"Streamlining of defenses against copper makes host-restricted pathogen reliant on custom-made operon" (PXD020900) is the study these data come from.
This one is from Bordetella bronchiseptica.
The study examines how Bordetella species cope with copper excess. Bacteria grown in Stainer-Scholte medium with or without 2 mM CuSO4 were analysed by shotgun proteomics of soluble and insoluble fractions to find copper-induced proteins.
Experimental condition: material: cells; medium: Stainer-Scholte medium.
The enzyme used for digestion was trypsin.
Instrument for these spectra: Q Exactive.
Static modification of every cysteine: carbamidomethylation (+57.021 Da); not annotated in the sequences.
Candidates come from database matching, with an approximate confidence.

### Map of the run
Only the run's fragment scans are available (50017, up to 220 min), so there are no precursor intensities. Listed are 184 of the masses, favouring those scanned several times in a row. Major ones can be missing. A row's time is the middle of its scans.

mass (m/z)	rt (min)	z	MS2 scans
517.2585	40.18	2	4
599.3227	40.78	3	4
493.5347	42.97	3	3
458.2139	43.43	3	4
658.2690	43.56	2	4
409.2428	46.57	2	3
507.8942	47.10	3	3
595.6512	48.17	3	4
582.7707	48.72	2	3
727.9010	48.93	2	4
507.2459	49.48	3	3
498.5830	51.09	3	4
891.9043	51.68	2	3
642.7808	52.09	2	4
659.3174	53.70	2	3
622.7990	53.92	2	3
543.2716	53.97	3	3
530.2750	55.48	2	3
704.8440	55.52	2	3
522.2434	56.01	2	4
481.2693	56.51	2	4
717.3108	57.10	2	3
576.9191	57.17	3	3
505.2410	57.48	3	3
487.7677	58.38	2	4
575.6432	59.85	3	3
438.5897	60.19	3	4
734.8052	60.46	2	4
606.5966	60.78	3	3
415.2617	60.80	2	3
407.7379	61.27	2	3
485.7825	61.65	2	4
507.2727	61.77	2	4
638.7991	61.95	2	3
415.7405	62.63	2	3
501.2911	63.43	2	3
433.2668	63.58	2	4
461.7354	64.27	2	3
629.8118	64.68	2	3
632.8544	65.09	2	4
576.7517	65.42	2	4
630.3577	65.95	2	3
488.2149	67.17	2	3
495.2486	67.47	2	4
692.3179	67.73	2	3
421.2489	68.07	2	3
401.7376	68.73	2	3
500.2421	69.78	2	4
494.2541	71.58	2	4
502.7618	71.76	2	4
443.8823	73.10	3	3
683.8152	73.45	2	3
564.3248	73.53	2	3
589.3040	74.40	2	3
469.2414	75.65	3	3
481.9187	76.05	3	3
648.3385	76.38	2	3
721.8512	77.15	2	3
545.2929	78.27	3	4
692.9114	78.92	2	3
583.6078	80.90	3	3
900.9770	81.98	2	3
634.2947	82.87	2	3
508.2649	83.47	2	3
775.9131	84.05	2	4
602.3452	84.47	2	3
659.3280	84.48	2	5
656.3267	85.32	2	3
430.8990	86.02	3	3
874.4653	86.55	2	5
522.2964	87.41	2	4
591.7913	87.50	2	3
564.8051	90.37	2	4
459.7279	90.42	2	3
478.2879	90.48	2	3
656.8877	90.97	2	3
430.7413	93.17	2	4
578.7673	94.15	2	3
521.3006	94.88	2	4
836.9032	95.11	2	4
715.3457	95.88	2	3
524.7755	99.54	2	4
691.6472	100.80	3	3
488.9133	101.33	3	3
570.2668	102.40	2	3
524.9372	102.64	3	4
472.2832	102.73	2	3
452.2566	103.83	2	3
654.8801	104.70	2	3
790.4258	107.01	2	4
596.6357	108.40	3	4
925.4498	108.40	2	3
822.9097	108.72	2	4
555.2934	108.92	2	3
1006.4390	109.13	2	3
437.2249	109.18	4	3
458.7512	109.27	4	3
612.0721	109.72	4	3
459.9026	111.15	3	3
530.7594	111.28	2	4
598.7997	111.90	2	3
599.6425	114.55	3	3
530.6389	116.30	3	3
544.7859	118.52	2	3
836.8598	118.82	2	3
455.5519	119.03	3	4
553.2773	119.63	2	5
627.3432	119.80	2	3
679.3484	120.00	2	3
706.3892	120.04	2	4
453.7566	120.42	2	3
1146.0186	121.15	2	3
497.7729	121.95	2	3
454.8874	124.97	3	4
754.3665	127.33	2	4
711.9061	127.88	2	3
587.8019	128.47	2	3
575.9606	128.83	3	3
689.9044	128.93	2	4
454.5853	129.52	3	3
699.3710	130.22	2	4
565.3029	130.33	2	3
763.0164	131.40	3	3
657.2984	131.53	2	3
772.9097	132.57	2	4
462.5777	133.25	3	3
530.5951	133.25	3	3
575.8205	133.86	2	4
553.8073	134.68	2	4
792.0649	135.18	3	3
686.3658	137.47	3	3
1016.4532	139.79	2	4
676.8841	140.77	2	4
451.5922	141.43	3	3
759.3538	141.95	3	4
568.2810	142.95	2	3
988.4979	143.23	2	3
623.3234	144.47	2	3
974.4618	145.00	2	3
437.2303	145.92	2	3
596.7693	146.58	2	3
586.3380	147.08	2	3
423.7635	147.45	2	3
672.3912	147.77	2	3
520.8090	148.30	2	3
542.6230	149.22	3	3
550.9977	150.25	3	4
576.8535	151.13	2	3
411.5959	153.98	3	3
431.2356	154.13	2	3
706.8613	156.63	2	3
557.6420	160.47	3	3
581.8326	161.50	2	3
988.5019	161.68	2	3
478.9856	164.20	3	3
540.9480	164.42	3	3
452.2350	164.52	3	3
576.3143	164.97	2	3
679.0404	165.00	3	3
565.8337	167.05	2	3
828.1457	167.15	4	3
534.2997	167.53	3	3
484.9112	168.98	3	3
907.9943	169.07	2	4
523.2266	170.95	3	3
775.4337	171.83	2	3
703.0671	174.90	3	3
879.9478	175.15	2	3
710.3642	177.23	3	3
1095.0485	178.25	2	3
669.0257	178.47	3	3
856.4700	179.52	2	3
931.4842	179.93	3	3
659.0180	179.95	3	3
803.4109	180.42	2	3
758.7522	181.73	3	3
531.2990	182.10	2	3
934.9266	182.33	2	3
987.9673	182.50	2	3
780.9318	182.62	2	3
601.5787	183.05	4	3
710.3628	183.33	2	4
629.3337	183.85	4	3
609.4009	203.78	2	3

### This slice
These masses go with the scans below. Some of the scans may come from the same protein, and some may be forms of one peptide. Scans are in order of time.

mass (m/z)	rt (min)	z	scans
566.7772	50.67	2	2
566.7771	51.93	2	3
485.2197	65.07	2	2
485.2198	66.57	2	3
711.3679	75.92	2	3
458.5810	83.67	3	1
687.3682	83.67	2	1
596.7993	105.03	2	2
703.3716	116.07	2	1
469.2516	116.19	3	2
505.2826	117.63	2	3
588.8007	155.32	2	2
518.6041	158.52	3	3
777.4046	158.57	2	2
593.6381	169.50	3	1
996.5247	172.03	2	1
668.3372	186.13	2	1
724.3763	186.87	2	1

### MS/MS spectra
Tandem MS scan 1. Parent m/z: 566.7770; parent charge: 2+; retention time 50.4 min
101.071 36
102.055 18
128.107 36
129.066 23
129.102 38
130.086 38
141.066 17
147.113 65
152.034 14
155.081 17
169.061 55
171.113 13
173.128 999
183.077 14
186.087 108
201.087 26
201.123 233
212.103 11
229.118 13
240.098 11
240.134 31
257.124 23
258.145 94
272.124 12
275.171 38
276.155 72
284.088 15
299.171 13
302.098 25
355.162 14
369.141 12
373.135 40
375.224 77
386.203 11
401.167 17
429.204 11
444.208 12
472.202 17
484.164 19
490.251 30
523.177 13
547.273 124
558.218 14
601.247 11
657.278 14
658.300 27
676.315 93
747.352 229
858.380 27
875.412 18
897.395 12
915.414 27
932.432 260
What it could be:
  SLGQAEGDVEK, secure, 99%
Labelled peaks: a2 at 173.128, y9 at 932.432, b2 at 201.123, y7 at 747.352, y5 at 547.273, internal-GQ at 186.087, b3 at 258.145, y6 at 676.315, y3 at 375.224, y2 at 276.155, y1 at 147.113, internal-AEGD at 373.135, y1-NH3 at 130.086, y1-H2O at 129.102, imm. Q at 101.071, b3-H2O at 240.134, y4 at 490.251, y9-NH3 at 915.414, y8-NH3 at 858.380, y6-H2O at 658.300, internal-AE at 201.087, internal-EGD at 302.098, internal-GQA at 257.124, imm. E at 102.055, y8 at 875.412, internal-EGDV at 401.167, internal-EGD-H2O at 284.088, internal-AE-H2O at 183.077, internal-VE at 229.118, internal-LGQ at 299.171, internal-LG at 171.113, internal-GDV at 272.124, y8-H2O^2+ at 429.204, b4 at 386.203

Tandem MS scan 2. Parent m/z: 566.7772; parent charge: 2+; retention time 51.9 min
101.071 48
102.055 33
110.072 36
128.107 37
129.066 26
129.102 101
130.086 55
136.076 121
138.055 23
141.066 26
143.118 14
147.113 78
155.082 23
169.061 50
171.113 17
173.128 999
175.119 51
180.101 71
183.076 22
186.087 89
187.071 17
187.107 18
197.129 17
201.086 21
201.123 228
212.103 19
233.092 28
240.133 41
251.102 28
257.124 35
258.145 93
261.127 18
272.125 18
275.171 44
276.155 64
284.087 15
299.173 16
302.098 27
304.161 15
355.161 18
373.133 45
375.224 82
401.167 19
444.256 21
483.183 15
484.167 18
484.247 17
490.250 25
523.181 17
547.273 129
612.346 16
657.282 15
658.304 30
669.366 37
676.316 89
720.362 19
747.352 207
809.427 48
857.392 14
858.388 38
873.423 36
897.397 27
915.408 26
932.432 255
The same precursor as scan 1, but 2 min later. The peaks in common include that scan's y1, y2, y3, y4, y5, y6, y7 and y9.
What it could be:
  SLGQAEGDVEK, secure, 99%
Labelled peaks: a2 at 173.128, y9 at 932.432, b2 at 201.123, y7 at 747.352, y5 at 547.273, y1-H2O at 129.102, b3 at 258.145, internal-GQ at 186.087, y6 at 676.316, y3 at 375.224, y1 at 147.113, y2 at 276.155, y1-NH3 at 130.086, internal-EG-H2O at 169.061, imm. Q at 101.071, internal-AEGD at 373.133, b3-H2O at 240.133, y8-NH3 at 858.388, internal-GQA at 257.124, imm. E at 102.055, y6-H2O at 658.304, internal-EGD at 302.098, y9-NH3 at 915.408, y4 at 490.250, internal-AE-H2O at 183.076, internal-AE at 201.086, internal-EGDV at 401.167, internal-GDV at 272.125, internal-EG at 187.071, internal-LG at 171.113, internal-LGQ at 299.173, internal-EGD-H2O at 284.087, internal-LG-CO at 143.118, b9 at 857.392

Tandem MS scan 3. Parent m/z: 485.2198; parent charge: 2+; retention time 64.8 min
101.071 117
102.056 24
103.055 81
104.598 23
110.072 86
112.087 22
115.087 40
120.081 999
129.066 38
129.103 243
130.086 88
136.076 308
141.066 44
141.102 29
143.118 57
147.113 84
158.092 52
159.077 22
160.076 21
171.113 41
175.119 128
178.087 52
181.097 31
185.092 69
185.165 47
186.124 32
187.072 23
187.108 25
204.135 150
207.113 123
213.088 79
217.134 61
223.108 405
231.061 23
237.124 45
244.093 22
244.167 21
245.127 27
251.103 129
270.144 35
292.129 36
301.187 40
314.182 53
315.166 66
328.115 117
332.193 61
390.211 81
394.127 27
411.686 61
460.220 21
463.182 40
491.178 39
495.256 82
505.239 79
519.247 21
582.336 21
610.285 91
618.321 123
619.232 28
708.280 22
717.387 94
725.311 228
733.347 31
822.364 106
What it could be:
  FPDDYQGK, secure, 99%
Labelled peaks: imm. F at 120.081, imm. Y at 136.076, y1-H2O at 129.103, y6 at 725.311, y2 at 204.135, imm. Q at 101.071, internal-PDD at 328.115, y7 at 822.364, y5 at 610.285, y1-NH3 at 130.086, y1 at 147.113, y4 at 495.256, internal-PD at 213.088, internal-PD-CO at 185.092, y3-NH3 at 315.166, y7^2+ at 411.686, a2 at 217.134, y3 at 332.193, y3-H2O at 314.182, internal-PDDY at 491.178, internal-YQ at 292.129, y2-H2O at 186.124, internal-DDY at 394.127, b2 at 245.127, y2-NH3 at 187.108, internal-DD at 231.061, y6-NH3 at 708.280

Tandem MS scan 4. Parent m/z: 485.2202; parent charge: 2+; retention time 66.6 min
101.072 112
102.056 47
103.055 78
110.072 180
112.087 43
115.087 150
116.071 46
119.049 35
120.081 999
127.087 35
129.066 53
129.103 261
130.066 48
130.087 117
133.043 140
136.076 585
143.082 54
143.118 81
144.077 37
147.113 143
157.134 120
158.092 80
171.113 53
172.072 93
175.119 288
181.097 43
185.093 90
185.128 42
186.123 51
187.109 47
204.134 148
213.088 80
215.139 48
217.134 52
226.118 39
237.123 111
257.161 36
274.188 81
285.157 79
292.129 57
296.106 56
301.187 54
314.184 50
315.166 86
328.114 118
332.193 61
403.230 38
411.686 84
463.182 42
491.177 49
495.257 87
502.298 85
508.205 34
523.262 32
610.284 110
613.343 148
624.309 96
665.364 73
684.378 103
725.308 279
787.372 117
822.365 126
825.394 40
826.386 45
The same precursor as scan 3, but 2 min later. Recurring here: that scan's y1, y2, y3, y4, y5, y6, y7 and y7^2+.
What it could be:
  FPDDYQGK, secure, 99%
Labelled peaks: imm. F at 120.081, imm. Y at 136.076, y6 at 725.308, y1-H2O at 129.103, y2 at 204.134, y1 at 147.113, y7 at 822.365, internal-PDD at 328.114, y1-NH3 at 130.087, imm. Q at 101.072, y5 at 610.284, internal-PD-CO at 185.093, y4 at 495.257, y3-NH3 at 315.166, y7^2+ at 411.686, internal-PD at 213.088, y3 at 332.193, internal-YQ at 292.129, a2 at 217.134, y2-H2O at 186.123, y3-H2O at 314.184, internal-PDDY at 491.177, y2-NH3 at 187.109

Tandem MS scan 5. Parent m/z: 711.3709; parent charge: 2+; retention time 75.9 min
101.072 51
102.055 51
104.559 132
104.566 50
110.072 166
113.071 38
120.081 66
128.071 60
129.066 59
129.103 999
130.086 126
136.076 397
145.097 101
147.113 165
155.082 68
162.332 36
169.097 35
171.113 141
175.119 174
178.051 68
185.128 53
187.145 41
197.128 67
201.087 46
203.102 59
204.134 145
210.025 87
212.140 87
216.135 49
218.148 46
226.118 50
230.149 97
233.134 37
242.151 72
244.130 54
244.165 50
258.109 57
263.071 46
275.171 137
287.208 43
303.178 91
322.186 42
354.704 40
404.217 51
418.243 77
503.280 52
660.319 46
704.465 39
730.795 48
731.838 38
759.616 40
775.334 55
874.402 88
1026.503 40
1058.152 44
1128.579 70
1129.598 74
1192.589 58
What it could be:
  TKGSVM(ox)DALVEAGK, probable, 90%
Labelled peaks: y1-H2O at 129.103, y1 at 147.113, y2 at 204.134, y3 at 275.171, y1-NH3 at 130.086, b2 at 230.149, b2-H2O at 212.140, y12 at 1192.589, y5 at 503.280, y4 at 404.217, imm. E at 102.055

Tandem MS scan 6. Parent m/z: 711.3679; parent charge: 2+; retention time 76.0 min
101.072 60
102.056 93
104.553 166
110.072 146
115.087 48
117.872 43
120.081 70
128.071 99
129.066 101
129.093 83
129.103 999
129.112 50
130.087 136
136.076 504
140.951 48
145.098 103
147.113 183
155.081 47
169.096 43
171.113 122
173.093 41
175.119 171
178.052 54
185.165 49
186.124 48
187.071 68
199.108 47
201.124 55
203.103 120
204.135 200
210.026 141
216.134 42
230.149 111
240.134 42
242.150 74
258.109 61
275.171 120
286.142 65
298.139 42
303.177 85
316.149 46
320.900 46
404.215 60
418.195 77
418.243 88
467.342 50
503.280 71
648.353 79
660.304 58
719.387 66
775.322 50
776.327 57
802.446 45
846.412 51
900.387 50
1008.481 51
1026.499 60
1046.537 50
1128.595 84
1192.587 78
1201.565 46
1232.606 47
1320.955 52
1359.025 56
The same precursor as scan 5 and at about the same time. The peaks in common include that scan's b2, y1, y2, y3, y4, y5 and y12.
What it could be:
  TKGSVM(ox)DALVEAGK, secure, 99%
Labelled peaks: y1-H2O at 129.103, y2 at 204.135, y1 at 147.113, y1-NH3 at 130.087, y3 at 275.171, b2 at 230.149, imm. E at 102.056, y12-CH4SO at 1128.595, y12 at 1192.587, y5 at 503.280, y4 at 404.215, y2-H2O at 186.124, b12-NH3 at 1201.565

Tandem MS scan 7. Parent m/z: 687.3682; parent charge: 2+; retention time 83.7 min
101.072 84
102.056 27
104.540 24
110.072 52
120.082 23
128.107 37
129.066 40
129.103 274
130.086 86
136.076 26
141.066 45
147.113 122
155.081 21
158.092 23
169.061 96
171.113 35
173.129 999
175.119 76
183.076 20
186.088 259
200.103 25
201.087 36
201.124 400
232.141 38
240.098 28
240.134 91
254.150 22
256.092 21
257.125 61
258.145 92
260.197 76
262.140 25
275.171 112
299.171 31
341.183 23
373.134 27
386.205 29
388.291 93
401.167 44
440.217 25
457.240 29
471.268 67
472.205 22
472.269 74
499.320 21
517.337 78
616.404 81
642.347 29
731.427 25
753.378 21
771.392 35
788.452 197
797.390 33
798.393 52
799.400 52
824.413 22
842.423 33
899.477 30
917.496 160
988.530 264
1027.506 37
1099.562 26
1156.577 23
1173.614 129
Relative to scan 2, this peptide measures about 241.18 Da heavier. Recurring here: that scan's b2, b3 and y1. Moved by the same mass: scan 2's y2 to 517.337 (y4 here), y3 to 616.404 (y5 here), y4 to 731.427 (y6 here), y5 to 788.452 (y7 here), y6 to 917.496 (y8 here).
What it could be:
  SLGQAEGDVEKLK, secure, 99%
Labelled peaks: a2 at 173.129, b2 at 201.124, y1-H2O at 129.103, y9 at 988.530, internal-GQ at 186.088, y7 at 788.452, y8 at 917.496, y11 at 1173.614, y1 at 147.113, y3 at 388.291, b3 at 258.145, b3-H2O at 240.134, y1-NH3 at 130.086, imm. Q at 101.072, y5 at 616.404, y4 at 517.337, y2 at 260.197, internal-GQA at 257.125, internal-EGDV at 401.167, internal-AE at 201.087, internal-LG at 171.113, internal-LGQ at 299.171, y8-H2O at 899.477, b4 at 386.205, b5 at 457.240, internal-AEGD at 373.134, imm. E at 102.056, y10-NH3 at 1099.562, internal-QA at 200.103, b5-NH3 at 440.217, y6 at 731.427, internal-GQ-CO at 158.092, y11-NH3 at 1156.577, y4-H2O at 499.320, internal-AE-H2O at 183.076

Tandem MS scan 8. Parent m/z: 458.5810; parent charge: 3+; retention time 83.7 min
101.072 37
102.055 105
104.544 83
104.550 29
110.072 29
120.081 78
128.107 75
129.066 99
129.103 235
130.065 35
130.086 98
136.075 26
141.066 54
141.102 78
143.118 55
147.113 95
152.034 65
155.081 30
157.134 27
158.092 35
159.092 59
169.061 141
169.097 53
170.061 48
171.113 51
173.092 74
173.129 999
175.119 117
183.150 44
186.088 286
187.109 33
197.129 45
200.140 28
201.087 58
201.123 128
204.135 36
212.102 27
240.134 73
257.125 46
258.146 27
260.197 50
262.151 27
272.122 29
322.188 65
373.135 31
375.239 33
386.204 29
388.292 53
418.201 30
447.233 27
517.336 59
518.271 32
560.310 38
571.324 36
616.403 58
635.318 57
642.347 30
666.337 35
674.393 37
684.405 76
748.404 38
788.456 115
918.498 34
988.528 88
The same neutral mass as scan 7, in a different charge state and at about the same time. The peaks in common include scan 7's b4, y1, y2, y3, y4, y5, y7 and y9.
What it could be:
  SLGQAEGDVEKLK, secure, 99%
Labelled peaks: a2 at 173.129, y1-H2O at 129.103, b2 at 201.123, y7 at 788.456, imm. E at 102.055, y1-NH3 at 130.086, y1 at 147.113, y9 at 988.528, b3-H2O at 240.134, y4 at 517.336, y5 at 616.403, y3 at 388.292, y2 at 260.197, internal-GQA at 257.125, imm. Q at 101.072, internal-AEGD at 373.135, b4 at 386.204, internal-GDV at 272.122, b3 at 258.146

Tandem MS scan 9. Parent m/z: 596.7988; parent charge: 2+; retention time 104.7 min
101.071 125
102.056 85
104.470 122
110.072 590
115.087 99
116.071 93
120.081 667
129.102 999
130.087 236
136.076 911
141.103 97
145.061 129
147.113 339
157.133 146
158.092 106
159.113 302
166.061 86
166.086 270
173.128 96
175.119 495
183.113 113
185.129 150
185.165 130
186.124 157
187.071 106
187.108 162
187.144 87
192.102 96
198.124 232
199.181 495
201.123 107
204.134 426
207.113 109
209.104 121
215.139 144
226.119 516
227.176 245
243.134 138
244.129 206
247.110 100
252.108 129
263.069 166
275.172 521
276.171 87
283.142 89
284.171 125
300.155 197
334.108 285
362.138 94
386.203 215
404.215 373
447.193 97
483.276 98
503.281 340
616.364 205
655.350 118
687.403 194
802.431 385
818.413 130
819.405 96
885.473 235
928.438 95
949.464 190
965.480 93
Compared with scan 6, this peptide measures about 229.14 Da lighter. The peaks in common include scan 6's y1, y2, y3, y4 and y5.
What it could be:
  GSVM(ox)DALVEAGK, secure, 99%
Labelled peaks: y1-H2O at 129.102, y3 at 275.172, b3-H2O at 226.119, y2 at 204.134, y8 at 802.431, y4 at 404.215, y5 at 503.281, y1 at 147.113, internal-M(ox)DA at 334.108, y1-NH3 at 130.087, y9-CH4SO at 885.473, y4-H2O at 386.203, b3 at 244.129, y6 at 616.364, internal-DAL at 300.155, y7 at 687.403, y9 at 949.464, y2-NH3 at 187.108, y2-H2O at 186.124, b2 at 145.061, internal-M(ox)DAL at 447.193, internal-VM(ox)D at 362.138, imm. E at 102.056

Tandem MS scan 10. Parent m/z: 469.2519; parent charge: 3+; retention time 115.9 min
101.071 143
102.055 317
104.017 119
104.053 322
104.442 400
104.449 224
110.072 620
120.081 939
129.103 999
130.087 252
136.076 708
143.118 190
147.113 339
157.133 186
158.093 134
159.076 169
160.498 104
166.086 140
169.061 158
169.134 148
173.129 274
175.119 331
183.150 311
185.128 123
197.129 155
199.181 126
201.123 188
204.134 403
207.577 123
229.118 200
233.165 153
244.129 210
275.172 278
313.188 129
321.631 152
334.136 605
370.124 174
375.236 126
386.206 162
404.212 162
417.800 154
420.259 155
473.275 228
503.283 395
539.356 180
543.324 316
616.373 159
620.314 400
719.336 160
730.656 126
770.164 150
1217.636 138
Compared with scan 6, this peptide measures about 15.99 Da lighter. Shared peaks include scan 6's y1, y2, y3, y4 and y5.
What it could be:
  TKGSVMDALVEAGK, secure, 99%
Labelled peaks: y1-H2O at 129.103, y2 at 204.134, y5 at 503.283, y1 at 147.113, imm. M at 104.053, imm. E at 102.055, y3 at 275.172, y1-NH3 at 130.087, b5 at 473.275, internal-GSV at 244.129, y4 at 404.212, y4-H2O at 386.206, b7 at 719.336, y6 at 616.373

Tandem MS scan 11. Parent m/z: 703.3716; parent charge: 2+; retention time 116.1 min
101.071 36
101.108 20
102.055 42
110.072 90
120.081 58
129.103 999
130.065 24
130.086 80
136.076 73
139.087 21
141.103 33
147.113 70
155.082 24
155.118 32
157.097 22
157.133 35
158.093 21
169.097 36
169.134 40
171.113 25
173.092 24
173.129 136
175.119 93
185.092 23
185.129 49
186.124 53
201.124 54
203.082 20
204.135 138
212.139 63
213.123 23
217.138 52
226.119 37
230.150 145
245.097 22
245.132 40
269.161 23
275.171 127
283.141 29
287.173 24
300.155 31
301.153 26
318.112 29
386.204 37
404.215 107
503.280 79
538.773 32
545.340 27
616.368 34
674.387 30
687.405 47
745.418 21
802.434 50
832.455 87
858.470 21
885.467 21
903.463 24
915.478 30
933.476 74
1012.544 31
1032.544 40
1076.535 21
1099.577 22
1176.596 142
Same neutral mass as scan 10, at another charge and at about the same time. Recurring here: that scan's y1, y2, y3, y4, y5 and y6.
What it could be:
  TKGSVMDALVEAGK, secure, 99%
Labelled peaks: y1-H2O at 129.103, b2 at 230.150, y12 at 1176.596, y2 at 204.135, y3 at 275.171, y4 at 404.215, y1-NH3 at 130.086, y5 at 503.280, y9 at 933.476, y1 at 147.113, b2-H2O at 212.139, y2-H2O at 186.124, y8 at 802.434, y7 at 687.405, imm. E at 102.055, y10 at 1032.544, y4-H2O at 386.204, y6 at 616.368, internal-DAL at 300.155, internal-MDA at 318.112, b3 at 287.173, b9 at 903.463, b3-H2O at 269.161, b2-NH3 at 213.123, imm. K at 101.108
Likely interfering peptide: LMSPM(ox)SAEATVVR [z=2] - y1 at 175.119, b2 at 245.132, y5 at 545.340, y6 at 674.387, y7 at 745.418, y8 at 832.455

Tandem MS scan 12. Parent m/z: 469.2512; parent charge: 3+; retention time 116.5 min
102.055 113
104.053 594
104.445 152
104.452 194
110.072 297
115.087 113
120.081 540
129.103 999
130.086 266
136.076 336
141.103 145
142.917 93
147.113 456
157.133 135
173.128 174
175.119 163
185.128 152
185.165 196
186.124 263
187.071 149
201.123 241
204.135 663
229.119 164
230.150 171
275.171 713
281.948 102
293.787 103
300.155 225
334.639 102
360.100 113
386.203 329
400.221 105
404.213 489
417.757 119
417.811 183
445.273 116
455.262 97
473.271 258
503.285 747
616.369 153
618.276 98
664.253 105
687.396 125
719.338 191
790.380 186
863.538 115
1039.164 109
The same precursor as scan 10. Shared peaks include that scan's b5, b7, y1, y2, y3, y4, y5 and y6.
What it could be:
  TKGSVMDALVEAGK, secure, 99%
Labelled peaks: y1-H2O at 129.103, y5 at 503.285, y3 at 275.171, y2 at 204.135, imm. M at 104.053, y4 at 404.213, y1 at 147.113, y4-H2O at 386.203, y1-NH3 at 130.086, y2-H2O at 186.124, b5 at 473.271, internal-VE-CO at 201.123, internal-DAL at 300.155, b7 at 719.338, b8 at 790.380, b2 at 230.150, internal-VE at 229.119, y6 at 616.369, internal-AL at 185.128, internal-DA at 187.071, internal-AL-CO at 157.133, y7 at 687.396, imm. E at 102.055, b5-H2O at 455.262

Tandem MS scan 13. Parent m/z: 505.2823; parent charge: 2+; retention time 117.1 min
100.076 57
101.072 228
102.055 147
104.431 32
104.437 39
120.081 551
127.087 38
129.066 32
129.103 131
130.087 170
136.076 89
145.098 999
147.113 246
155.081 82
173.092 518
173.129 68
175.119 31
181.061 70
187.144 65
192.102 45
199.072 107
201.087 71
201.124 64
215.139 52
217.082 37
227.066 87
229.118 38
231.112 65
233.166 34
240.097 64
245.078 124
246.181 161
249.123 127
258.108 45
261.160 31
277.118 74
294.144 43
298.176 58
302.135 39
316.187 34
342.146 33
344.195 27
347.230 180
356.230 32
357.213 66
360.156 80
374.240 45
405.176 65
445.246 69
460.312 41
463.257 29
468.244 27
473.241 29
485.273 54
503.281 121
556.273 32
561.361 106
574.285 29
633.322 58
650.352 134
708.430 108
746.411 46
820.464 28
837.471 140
What it could be:
  TAEFTITVK, secure, 99%
Labelled peaks: a2 at 145.098, imm. F at 120.081, b2 at 173.092, y1 at 147.113, y3 at 347.230, y1-NH3 at 130.087, y2 at 246.181, imm. E at 102.055, y7 at 837.471, y1-H2O at 129.103, internal-FT at 249.123, y6 at 708.430, y5 at 561.361, b2-H2O at 155.081, internal-EF at 277.118, internal-AE at 201.087, internal-TV-CO at 173.129, internal-TI-CO at 187.144, internal-FT-H2O at 231.112, internal-TV at 201.124, internal-TIT-H2O at 298.176, internal-TI at 215.139, y4 at 460.312, b3 at 302.135, internal-TIT at 316.187, internal-FTIT at 463.257

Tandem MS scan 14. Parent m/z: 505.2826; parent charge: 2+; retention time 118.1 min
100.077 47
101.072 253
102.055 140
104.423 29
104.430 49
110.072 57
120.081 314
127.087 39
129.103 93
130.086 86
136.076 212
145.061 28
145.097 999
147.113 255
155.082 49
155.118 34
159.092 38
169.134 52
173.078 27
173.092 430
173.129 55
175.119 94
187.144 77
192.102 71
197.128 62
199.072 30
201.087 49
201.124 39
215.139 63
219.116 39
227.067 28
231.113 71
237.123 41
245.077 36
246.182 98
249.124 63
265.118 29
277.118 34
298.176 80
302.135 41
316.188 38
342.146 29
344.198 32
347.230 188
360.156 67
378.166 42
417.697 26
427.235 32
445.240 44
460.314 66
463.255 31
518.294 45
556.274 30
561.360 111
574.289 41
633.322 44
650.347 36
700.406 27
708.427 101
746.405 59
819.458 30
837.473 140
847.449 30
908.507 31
Same precursor as scan 13. The peaks in common include scan 13's b3, y1, y2, y3, y4, y5, y6 and y7.
What it could be:
  TAEFTITVK, secure, 99%
Labelled peaks: a2 at 145.097, b2 at 173.092, imm. F at 120.081, y1 at 147.113, y3 at 347.230, imm. E at 102.055, y7 at 837.473, y5 at 561.360, y6 at 708.427, y2 at 246.182, y1-H2O at 129.103, y1-NH3 at 130.086, internal-TIT-H2O at 298.176, internal-TI-CO at 187.144, internal-FT-H2O at 231.113, internal-EFT-H2O at 360.156, y4 at 460.314, internal-FT at 249.124, internal-TI at 215.139, internal-TI-H2O at 197.128, internal-TV-CO at 173.129, internal-AE at 201.087, b2-H2O at 155.082, internal-EFT at 378.166, b3 at 302.135, internal-TV at 201.124, internal-TIT at 316.188, internal-EF at 277.118, internal-FTIT at 463.255, y8 at 908.507, y7-H2O at 819.458

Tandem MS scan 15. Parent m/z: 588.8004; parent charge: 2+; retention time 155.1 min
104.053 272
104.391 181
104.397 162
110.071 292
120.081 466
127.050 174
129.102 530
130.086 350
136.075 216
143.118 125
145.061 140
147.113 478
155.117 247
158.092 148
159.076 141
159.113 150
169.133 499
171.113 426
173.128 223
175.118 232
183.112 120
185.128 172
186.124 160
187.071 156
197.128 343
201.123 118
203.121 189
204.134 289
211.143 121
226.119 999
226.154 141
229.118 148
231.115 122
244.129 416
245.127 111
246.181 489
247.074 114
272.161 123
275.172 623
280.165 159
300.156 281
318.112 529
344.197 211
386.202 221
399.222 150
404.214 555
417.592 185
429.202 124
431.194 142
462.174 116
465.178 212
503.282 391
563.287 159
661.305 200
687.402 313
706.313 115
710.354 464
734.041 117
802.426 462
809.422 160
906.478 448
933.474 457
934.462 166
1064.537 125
Relative to scan 9, this peptide measures about 16.00 Da lighter. The peaks in common include scan 9's b3, y1, y2, y3, y4, y5, y7 and y8. Shifted by that mass: scan 9's y9 to 933.474.
What it could be:
  GSVMDALVEAGK, secure, 99%
Labelled peaks: b3-H2O at 226.119, y3 at 275.172, y4 at 404.214, y1-H2O at 129.102, internal-MDA at 318.112, y1 at 147.113, y8 at 802.426, y9 at 933.474, b3 at 244.129, y5 at 503.282, y1-NH3 at 130.086, y7 at 687.402, y2 at 204.134, internal-DAL at 300.156, imm. M at 104.053, y4-H2O at 386.202, b2-H2O at 127.050, y2-H2O at 186.124, internal-DALV at 399.222, internal-MDAL at 431.194, b2 at 145.061

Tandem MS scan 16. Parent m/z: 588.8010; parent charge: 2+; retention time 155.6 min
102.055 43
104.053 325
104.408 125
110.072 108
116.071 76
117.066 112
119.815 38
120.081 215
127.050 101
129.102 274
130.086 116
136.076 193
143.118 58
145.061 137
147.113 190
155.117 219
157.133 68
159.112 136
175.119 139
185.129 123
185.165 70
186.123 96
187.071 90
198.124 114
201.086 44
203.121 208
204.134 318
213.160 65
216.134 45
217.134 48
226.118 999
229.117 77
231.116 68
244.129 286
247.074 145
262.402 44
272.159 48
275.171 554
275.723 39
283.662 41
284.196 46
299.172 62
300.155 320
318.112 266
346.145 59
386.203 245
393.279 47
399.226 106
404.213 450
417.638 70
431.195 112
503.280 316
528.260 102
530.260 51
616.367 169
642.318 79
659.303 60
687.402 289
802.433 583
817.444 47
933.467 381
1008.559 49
Same precursor as scan 15. The peaks in common include scan 15's y1, y2, y3, y4, y5, y7, y8 and y9.
What it could be:
  GSVMDALVEAGK, secure, 99%
Labelled peaks: b3-H2O at 226.118, y8 at 802.433, y3 at 275.171, y4 at 404.213, y9 at 933.467, imm. M at 104.053, internal-DAL at 300.155, y2 at 204.134, y5 at 503.280, y7 at 687.402, b3 at 244.129, y1-H2O at 129.102, internal-MDA at 318.112, y4-H2O at 386.203, internal-VM-CO at 203.121, y1 at 147.113, y6 at 616.367, internal-MD at 247.074, b2 at 145.061, internal-AL at 185.129, y1-NH3 at 130.086, a2 at 117.066, internal-MDAL at 431.195, internal-DALV at 399.226, b2-H2O at 127.050, y2-H2O at 186.123, internal-DA at 187.071, internal-VE at 229.117, internal-LV-CO at 185.165, internal-AL-CO at 157.133, internal-VM at 231.116, internal-LV at 213.160, internal-VMD at 346.145, internal-ALV at 284.196, a3 at 216.134, internal-EA at 201.086, imm. E at 102.055

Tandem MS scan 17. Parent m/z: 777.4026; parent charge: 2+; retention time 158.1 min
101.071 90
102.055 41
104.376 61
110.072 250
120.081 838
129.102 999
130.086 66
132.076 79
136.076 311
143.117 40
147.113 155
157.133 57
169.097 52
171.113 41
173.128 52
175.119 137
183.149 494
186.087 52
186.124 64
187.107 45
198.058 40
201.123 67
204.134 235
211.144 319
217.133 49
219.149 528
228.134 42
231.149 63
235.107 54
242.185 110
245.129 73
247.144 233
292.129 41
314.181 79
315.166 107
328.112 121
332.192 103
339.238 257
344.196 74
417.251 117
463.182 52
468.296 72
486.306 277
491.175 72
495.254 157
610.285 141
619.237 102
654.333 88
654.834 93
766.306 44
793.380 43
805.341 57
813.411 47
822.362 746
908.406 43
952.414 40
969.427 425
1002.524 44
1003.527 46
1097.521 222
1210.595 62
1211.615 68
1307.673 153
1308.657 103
Relative to scan 4, the neutral mass is about 584.36 Da heavier. The peaks in common include that scan's y1, y2, y3, y4, y5 and y7.
What it could be:
  VFPLKFPDDYQGK, secure, 99%
Labelled peaks: y1-H2O at 129.102, imm. F at 120.081, y7 at 822.362, a2 at 219.149, internal-PL-CO at 183.149, y8 at 969.427, internal-PL at 211.144, imm. Y at 136.076, internal-FPLK at 486.306, internal-PLK at 339.238, y2 at 204.134, b2 at 247.144, y9 at 1097.521, y4 at 495.254, y1 at 147.113, y11 at 1307.673, y5 at 610.285, internal-PDD at 328.112, internal-LK at 242.185, y3-NH3 at 315.166, y3 at 332.192, internal-PDDYQ at 619.237, y11^2+ 13C at 654.834, imm. Q at 101.071, y11^2+ at 654.333, y3-H2O at 314.181, b3 at 344.196, internal-FP at 245.129, internal-PDDY at 491.175, y1-NH3 at 130.086, y2-H2O at 186.124, y10 at 1210.595, y7-NH3 at 805.341, internal-QG at 186.087, internal-FP-CO at 217.133, y2-NH3 at 187.107, internal-YQ at 292.129

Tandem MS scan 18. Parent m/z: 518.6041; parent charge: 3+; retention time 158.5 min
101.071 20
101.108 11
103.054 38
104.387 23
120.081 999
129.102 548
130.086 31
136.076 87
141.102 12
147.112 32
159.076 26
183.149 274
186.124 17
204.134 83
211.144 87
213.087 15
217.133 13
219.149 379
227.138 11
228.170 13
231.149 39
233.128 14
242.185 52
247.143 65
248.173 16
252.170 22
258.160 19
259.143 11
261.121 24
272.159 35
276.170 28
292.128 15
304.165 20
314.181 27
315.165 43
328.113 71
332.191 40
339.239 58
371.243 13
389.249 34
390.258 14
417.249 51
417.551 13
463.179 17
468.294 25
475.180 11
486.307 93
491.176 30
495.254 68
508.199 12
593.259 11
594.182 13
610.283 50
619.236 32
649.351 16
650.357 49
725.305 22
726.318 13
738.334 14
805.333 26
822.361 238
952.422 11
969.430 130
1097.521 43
The same neutral mass as scan 17, in a different charge state and at about the same time. Shared peaks include scan 17's y1, y2, y3, y4, y5, y7, y8 and y9.
What it could be:
  VFPLKFPDDYQGK, secure, 99%
Labelled peaks: imm. F at 120.081, y1-H2O at 129.102, a2 at 219.149, internal-PL-CO at 183.149, y7 at 822.361, y8 at 969.430, internal-FPLK at 486.307, internal-PL at 211.144, imm. Y at 136.076, y2 at 204.134, internal-PDD at 328.113, y4 at 495.254, b2 at 247.143, internal-PLK at 339.239, internal-LK at 242.185, y5 at 610.283, y3-NH3 at 315.165, y9 at 1097.521, y3 at 332.191, y1 at 147.112, internal-PDDYQ at 619.236, y1-NH3 at 130.086, internal-PDDY at 491.176, internal-KF at 276.170, y3-H2O at 314.181, y7-NH3 at 805.333, y6 at 725.305, imm. Q at 101.071, y2-H2O at 186.124, internal-KF-CO at 248.173, internal-YQ at 292.128, internal-PD at 213.087, y5-NH3 at 593.259, imm. K at 101.108, internal-FPDD at 475.180

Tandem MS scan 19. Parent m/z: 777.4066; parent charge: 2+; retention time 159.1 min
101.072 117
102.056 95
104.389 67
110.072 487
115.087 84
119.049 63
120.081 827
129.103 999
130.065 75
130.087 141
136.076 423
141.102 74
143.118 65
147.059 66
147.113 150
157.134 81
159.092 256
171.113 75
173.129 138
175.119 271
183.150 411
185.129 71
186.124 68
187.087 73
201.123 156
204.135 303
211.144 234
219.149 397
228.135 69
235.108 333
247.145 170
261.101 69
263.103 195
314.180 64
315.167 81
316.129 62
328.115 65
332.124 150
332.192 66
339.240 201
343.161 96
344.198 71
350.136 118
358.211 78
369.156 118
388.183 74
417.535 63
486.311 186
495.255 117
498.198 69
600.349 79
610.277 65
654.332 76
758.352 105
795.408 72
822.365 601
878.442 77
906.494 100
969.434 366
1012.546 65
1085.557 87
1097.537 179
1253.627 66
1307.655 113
Same precursor as scan 17. Recurring here: that scan's y3, y4, y5, y7, y8, y9, y11 and y11^2+.
What it could be:
  VFPLKFPDDYQGK, secure, 99%
Labelled peaks: y1-H2O at 129.103, imm. F at 120.081, y7 at 822.365, imm. Y at 136.076, a2 at 219.149, y8 at 969.434, y2 at 204.135, internal-PLK at 339.240, internal-FPLK at 486.311, y9 at 1097.537, b2 at 247.145, y1 at 147.113, y1-NH3 at 130.087, y4 at 495.255, imm. Q at 101.072, y11 at 1307.655, y3-NH3 at 315.167, b6-NH3^2+ at 358.211, y11^2+ at 654.332, b3 at 344.198, y2-H2O at 186.124, y3 at 332.192, internal-PDD at 328.115, y5 at 610.277, y3-H2O at 314.180

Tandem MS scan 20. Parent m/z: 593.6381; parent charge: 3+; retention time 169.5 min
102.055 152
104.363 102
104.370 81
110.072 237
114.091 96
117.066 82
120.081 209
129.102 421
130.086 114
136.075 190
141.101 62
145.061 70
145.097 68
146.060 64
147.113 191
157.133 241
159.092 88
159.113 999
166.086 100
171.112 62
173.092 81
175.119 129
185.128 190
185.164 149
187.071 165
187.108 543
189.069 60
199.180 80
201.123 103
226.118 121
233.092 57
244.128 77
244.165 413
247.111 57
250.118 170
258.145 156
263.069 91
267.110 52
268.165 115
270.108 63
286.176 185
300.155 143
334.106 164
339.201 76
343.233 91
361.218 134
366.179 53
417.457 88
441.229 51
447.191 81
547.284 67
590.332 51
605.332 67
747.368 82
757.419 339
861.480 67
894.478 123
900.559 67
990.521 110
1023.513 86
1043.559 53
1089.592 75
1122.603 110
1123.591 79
Compared with scan 9, the neutral mass is about 586.31 Da heavier. The peaks in common include that scan's b2, b3 and y1. Shifted by that mass: that scan's y3 to 861.480 (y8 here), y4 to 990.521 (y9 here), y5 to 1089.592 (y10 here).
What it could be:
  GSVM(ox)DALVEAGKFDVPK, secure, 99%
Labelled peaks: y1-H2O at 129.102, y2 at 244.165, imm. F at 120.081, y1 at 147.113, imm. E at 102.055, b3-H2O at 226.118, y1-NH3 at 130.086, y9 at 990.521, y3 at 343.233, a2 at 117.066, b3 at 244.128, y10 at 1089.592, b2 at 145.061, y5 at 605.332, y8 at 861.480, y4-NH3 at 441.229

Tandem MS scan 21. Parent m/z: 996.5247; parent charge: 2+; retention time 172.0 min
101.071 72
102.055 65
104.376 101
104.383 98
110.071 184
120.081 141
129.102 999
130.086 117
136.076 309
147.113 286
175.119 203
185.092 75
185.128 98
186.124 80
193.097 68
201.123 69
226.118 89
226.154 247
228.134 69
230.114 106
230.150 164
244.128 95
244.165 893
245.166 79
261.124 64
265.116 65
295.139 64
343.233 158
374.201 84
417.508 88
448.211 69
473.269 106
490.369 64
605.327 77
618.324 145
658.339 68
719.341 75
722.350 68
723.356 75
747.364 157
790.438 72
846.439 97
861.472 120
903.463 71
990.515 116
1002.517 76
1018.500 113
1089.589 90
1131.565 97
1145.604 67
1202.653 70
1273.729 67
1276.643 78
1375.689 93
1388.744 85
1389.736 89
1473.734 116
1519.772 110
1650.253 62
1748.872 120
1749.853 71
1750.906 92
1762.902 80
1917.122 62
Compared with scan 10, this peptide measures about 586.30 Da heavier. The peaks in common include that scan's b5, b7 and y1. Moved by the same mass: that scan's y2 to 790.438 (y7 here), y3 to 861.472 (y8 here), y4 to 990.515 (y9 here), y5 to 1089.589 (y10 here).
What it could be:
  TKGSVMDALVEAGKFDVPK, secure, 99%
Labelled peaks: y1-H2O at 129.102, y2 at 244.165, y1 at 147.113, y2-H2O at 226.154, b2 at 230.150, y3 at 343.233, imm. F at 120.081, b17 at 1748.872, y8 at 861.472, y1-NH3 at 130.086, y9 at 990.515, y14 at 1519.772, b5 at 473.269, b11 at 1131.565, internal-GSV at 244.128, y10 at 1089.589, internal-GSV-H2O at 226.118, y13 13C at 1389.736, y13 at 1388.744, b4 at 374.201, y17 at 1762.902, y5 at 605.327, b10 at 1002.517, b7 at 719.341, y7 at 790.438, b9 at 903.463, y12 at 1273.729, imm. E at 102.055

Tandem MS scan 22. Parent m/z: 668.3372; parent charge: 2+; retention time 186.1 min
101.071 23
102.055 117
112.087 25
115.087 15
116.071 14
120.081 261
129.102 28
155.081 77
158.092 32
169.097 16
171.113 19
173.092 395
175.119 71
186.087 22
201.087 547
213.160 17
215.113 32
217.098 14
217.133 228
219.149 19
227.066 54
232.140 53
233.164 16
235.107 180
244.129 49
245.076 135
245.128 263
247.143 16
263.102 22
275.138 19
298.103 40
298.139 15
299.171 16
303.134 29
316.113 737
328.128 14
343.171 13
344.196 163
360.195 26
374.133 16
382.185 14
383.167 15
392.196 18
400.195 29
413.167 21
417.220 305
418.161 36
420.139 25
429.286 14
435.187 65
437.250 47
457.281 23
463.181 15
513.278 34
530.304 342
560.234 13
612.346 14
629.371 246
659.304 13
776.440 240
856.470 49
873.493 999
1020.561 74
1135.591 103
What it could be:
  AEDFPFVLGQGR, secure, 99%
Labelled peaks: y8 at 873.493, b3 at 316.113, b2 at 201.087, a2 at 173.092, y5 at 530.304, y4 at 417.220, internal-FP at 245.128, imm. F at 120.081, y6 at 629.371, y7 at 776.440, internal-FP-CO at 217.133, internal-DF-CO at 235.107, internal-PFV at 344.196, internal-ED at 245.076, imm. E at 102.055, y10 at 1135.591, y9 at 1020.561, y1 at 175.119, a4 at 435.187, internal-ED-H2O at 227.066, y2 at 232.140, y8-NH3 at 856.470, y8^2+ at 437.250, b3-H2O at 298.103, y5-NH3 at 513.278, y1-NH3 at 158.092, y2-NH3 at 215.113, y4-NH3 at 400.195, y3 at 360.195, imm. R-NH3 at 112.087, imm. Q at 101.071, internal-PFVL at 457.281, internal-GQ at 186.087, internal-DF at 263.102, internal-FV-CO at 219.149, internal-LG at 171.113, internal-FPF at 392.196, internal-VL at 213.160, internal-LGQ at 299.171, internal-FV at 247.143, b4 at 463.181, y6-NH3 at 612.346, b5 at 560.234, y3-NH3 at 343.171

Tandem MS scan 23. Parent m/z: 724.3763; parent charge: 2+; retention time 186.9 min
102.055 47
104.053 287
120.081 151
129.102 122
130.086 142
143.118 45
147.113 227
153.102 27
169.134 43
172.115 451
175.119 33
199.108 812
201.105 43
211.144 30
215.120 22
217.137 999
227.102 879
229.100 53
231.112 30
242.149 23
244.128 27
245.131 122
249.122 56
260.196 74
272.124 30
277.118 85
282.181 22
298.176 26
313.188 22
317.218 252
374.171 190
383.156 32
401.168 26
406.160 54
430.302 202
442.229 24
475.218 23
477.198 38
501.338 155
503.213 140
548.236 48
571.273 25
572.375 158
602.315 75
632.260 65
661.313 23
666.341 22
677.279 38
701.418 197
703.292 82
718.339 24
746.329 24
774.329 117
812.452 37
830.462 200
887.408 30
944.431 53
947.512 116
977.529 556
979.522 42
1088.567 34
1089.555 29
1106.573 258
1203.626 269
What it could be:
  MLPEFEEAALGLK, secure, 99%
Labelled peaks: a2 at 217.137, internal-PE at 227.102, internal-PE-CO at 199.108, y9 at 977.529, imm. M at 104.053, y11 at 1203.626, y10 at 1106.573, y3 at 317.218, y1 at 147.113, y4 at 430.302, y8 at 830.462, y7 at 701.418, internal-PEF at 374.171, y6 at 572.375, y5 at 501.338, imm. F at 120.081, y1-NH3 at 130.086, internal-PEFE at 503.213, y1-H2O at 129.102, b2 at 245.131, internal-EF at 277.118, internal-PEFEEA at 703.292, y11^2+ at 602.315, y2 at 260.196, internal-PEFEE at 632.260, internal-EF-CO at 249.122, internal-EFE at 406.160, imm. E at 102.055, internal-FEEA at 477.198, y8-H2O at 812.452, y10-H2O at 1088.567, internal-LP at 211.144, internal-EAA at 272.124, internal-EEAA at 401.168, internal-ALG at 242.149, internal-AALG at 313.188

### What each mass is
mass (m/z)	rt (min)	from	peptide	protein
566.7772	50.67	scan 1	SLGQAEGDVEK	tig
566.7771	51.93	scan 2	SLGQAEGDVEK	tig
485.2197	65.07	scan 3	FPDDYQGK	tig
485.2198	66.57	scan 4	FPDDYQGK	tig
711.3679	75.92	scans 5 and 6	TKGSVM(ox)DALVEAGK	tig
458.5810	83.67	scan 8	SLGQAEGDVEKLK	tig
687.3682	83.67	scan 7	SLGQAEGDVEKLK	tig
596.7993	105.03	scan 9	GSVM(ox)DALVEAGK	tig
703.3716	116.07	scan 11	TKGSVMDALVEAGK	tig
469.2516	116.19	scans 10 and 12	TKGSVMDALVEAGK	tig
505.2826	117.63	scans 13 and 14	TAEFTITVK	tig
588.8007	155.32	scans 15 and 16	GSVMDALVEAGK	tig
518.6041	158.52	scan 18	VFPLKFPDDYQGK	tig
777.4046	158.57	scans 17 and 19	VFPLKFPDDYQGK	tig
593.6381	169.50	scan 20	GSVM(ox)DALVEAGKFDVPK	tig
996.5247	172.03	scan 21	TKGSVMDALVEAGKFDVPK	tig
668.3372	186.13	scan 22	AEDFPFVLGQGR	tig
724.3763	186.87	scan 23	MLPEFEEAALGLK	tig

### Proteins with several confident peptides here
- Scans 1, 2, 3, 4, 5, 6, 7, 8, 9, 10, 11, 12, 13, 14, 15, 16, 17, 18, 19, 20, 21, 22 and 23: 11 peptides of Trigger factor (tig, Q7WK84). These scans cover residues 184-208, 214-226, 232-240, 257-269 and 288-306 of its 436 residues.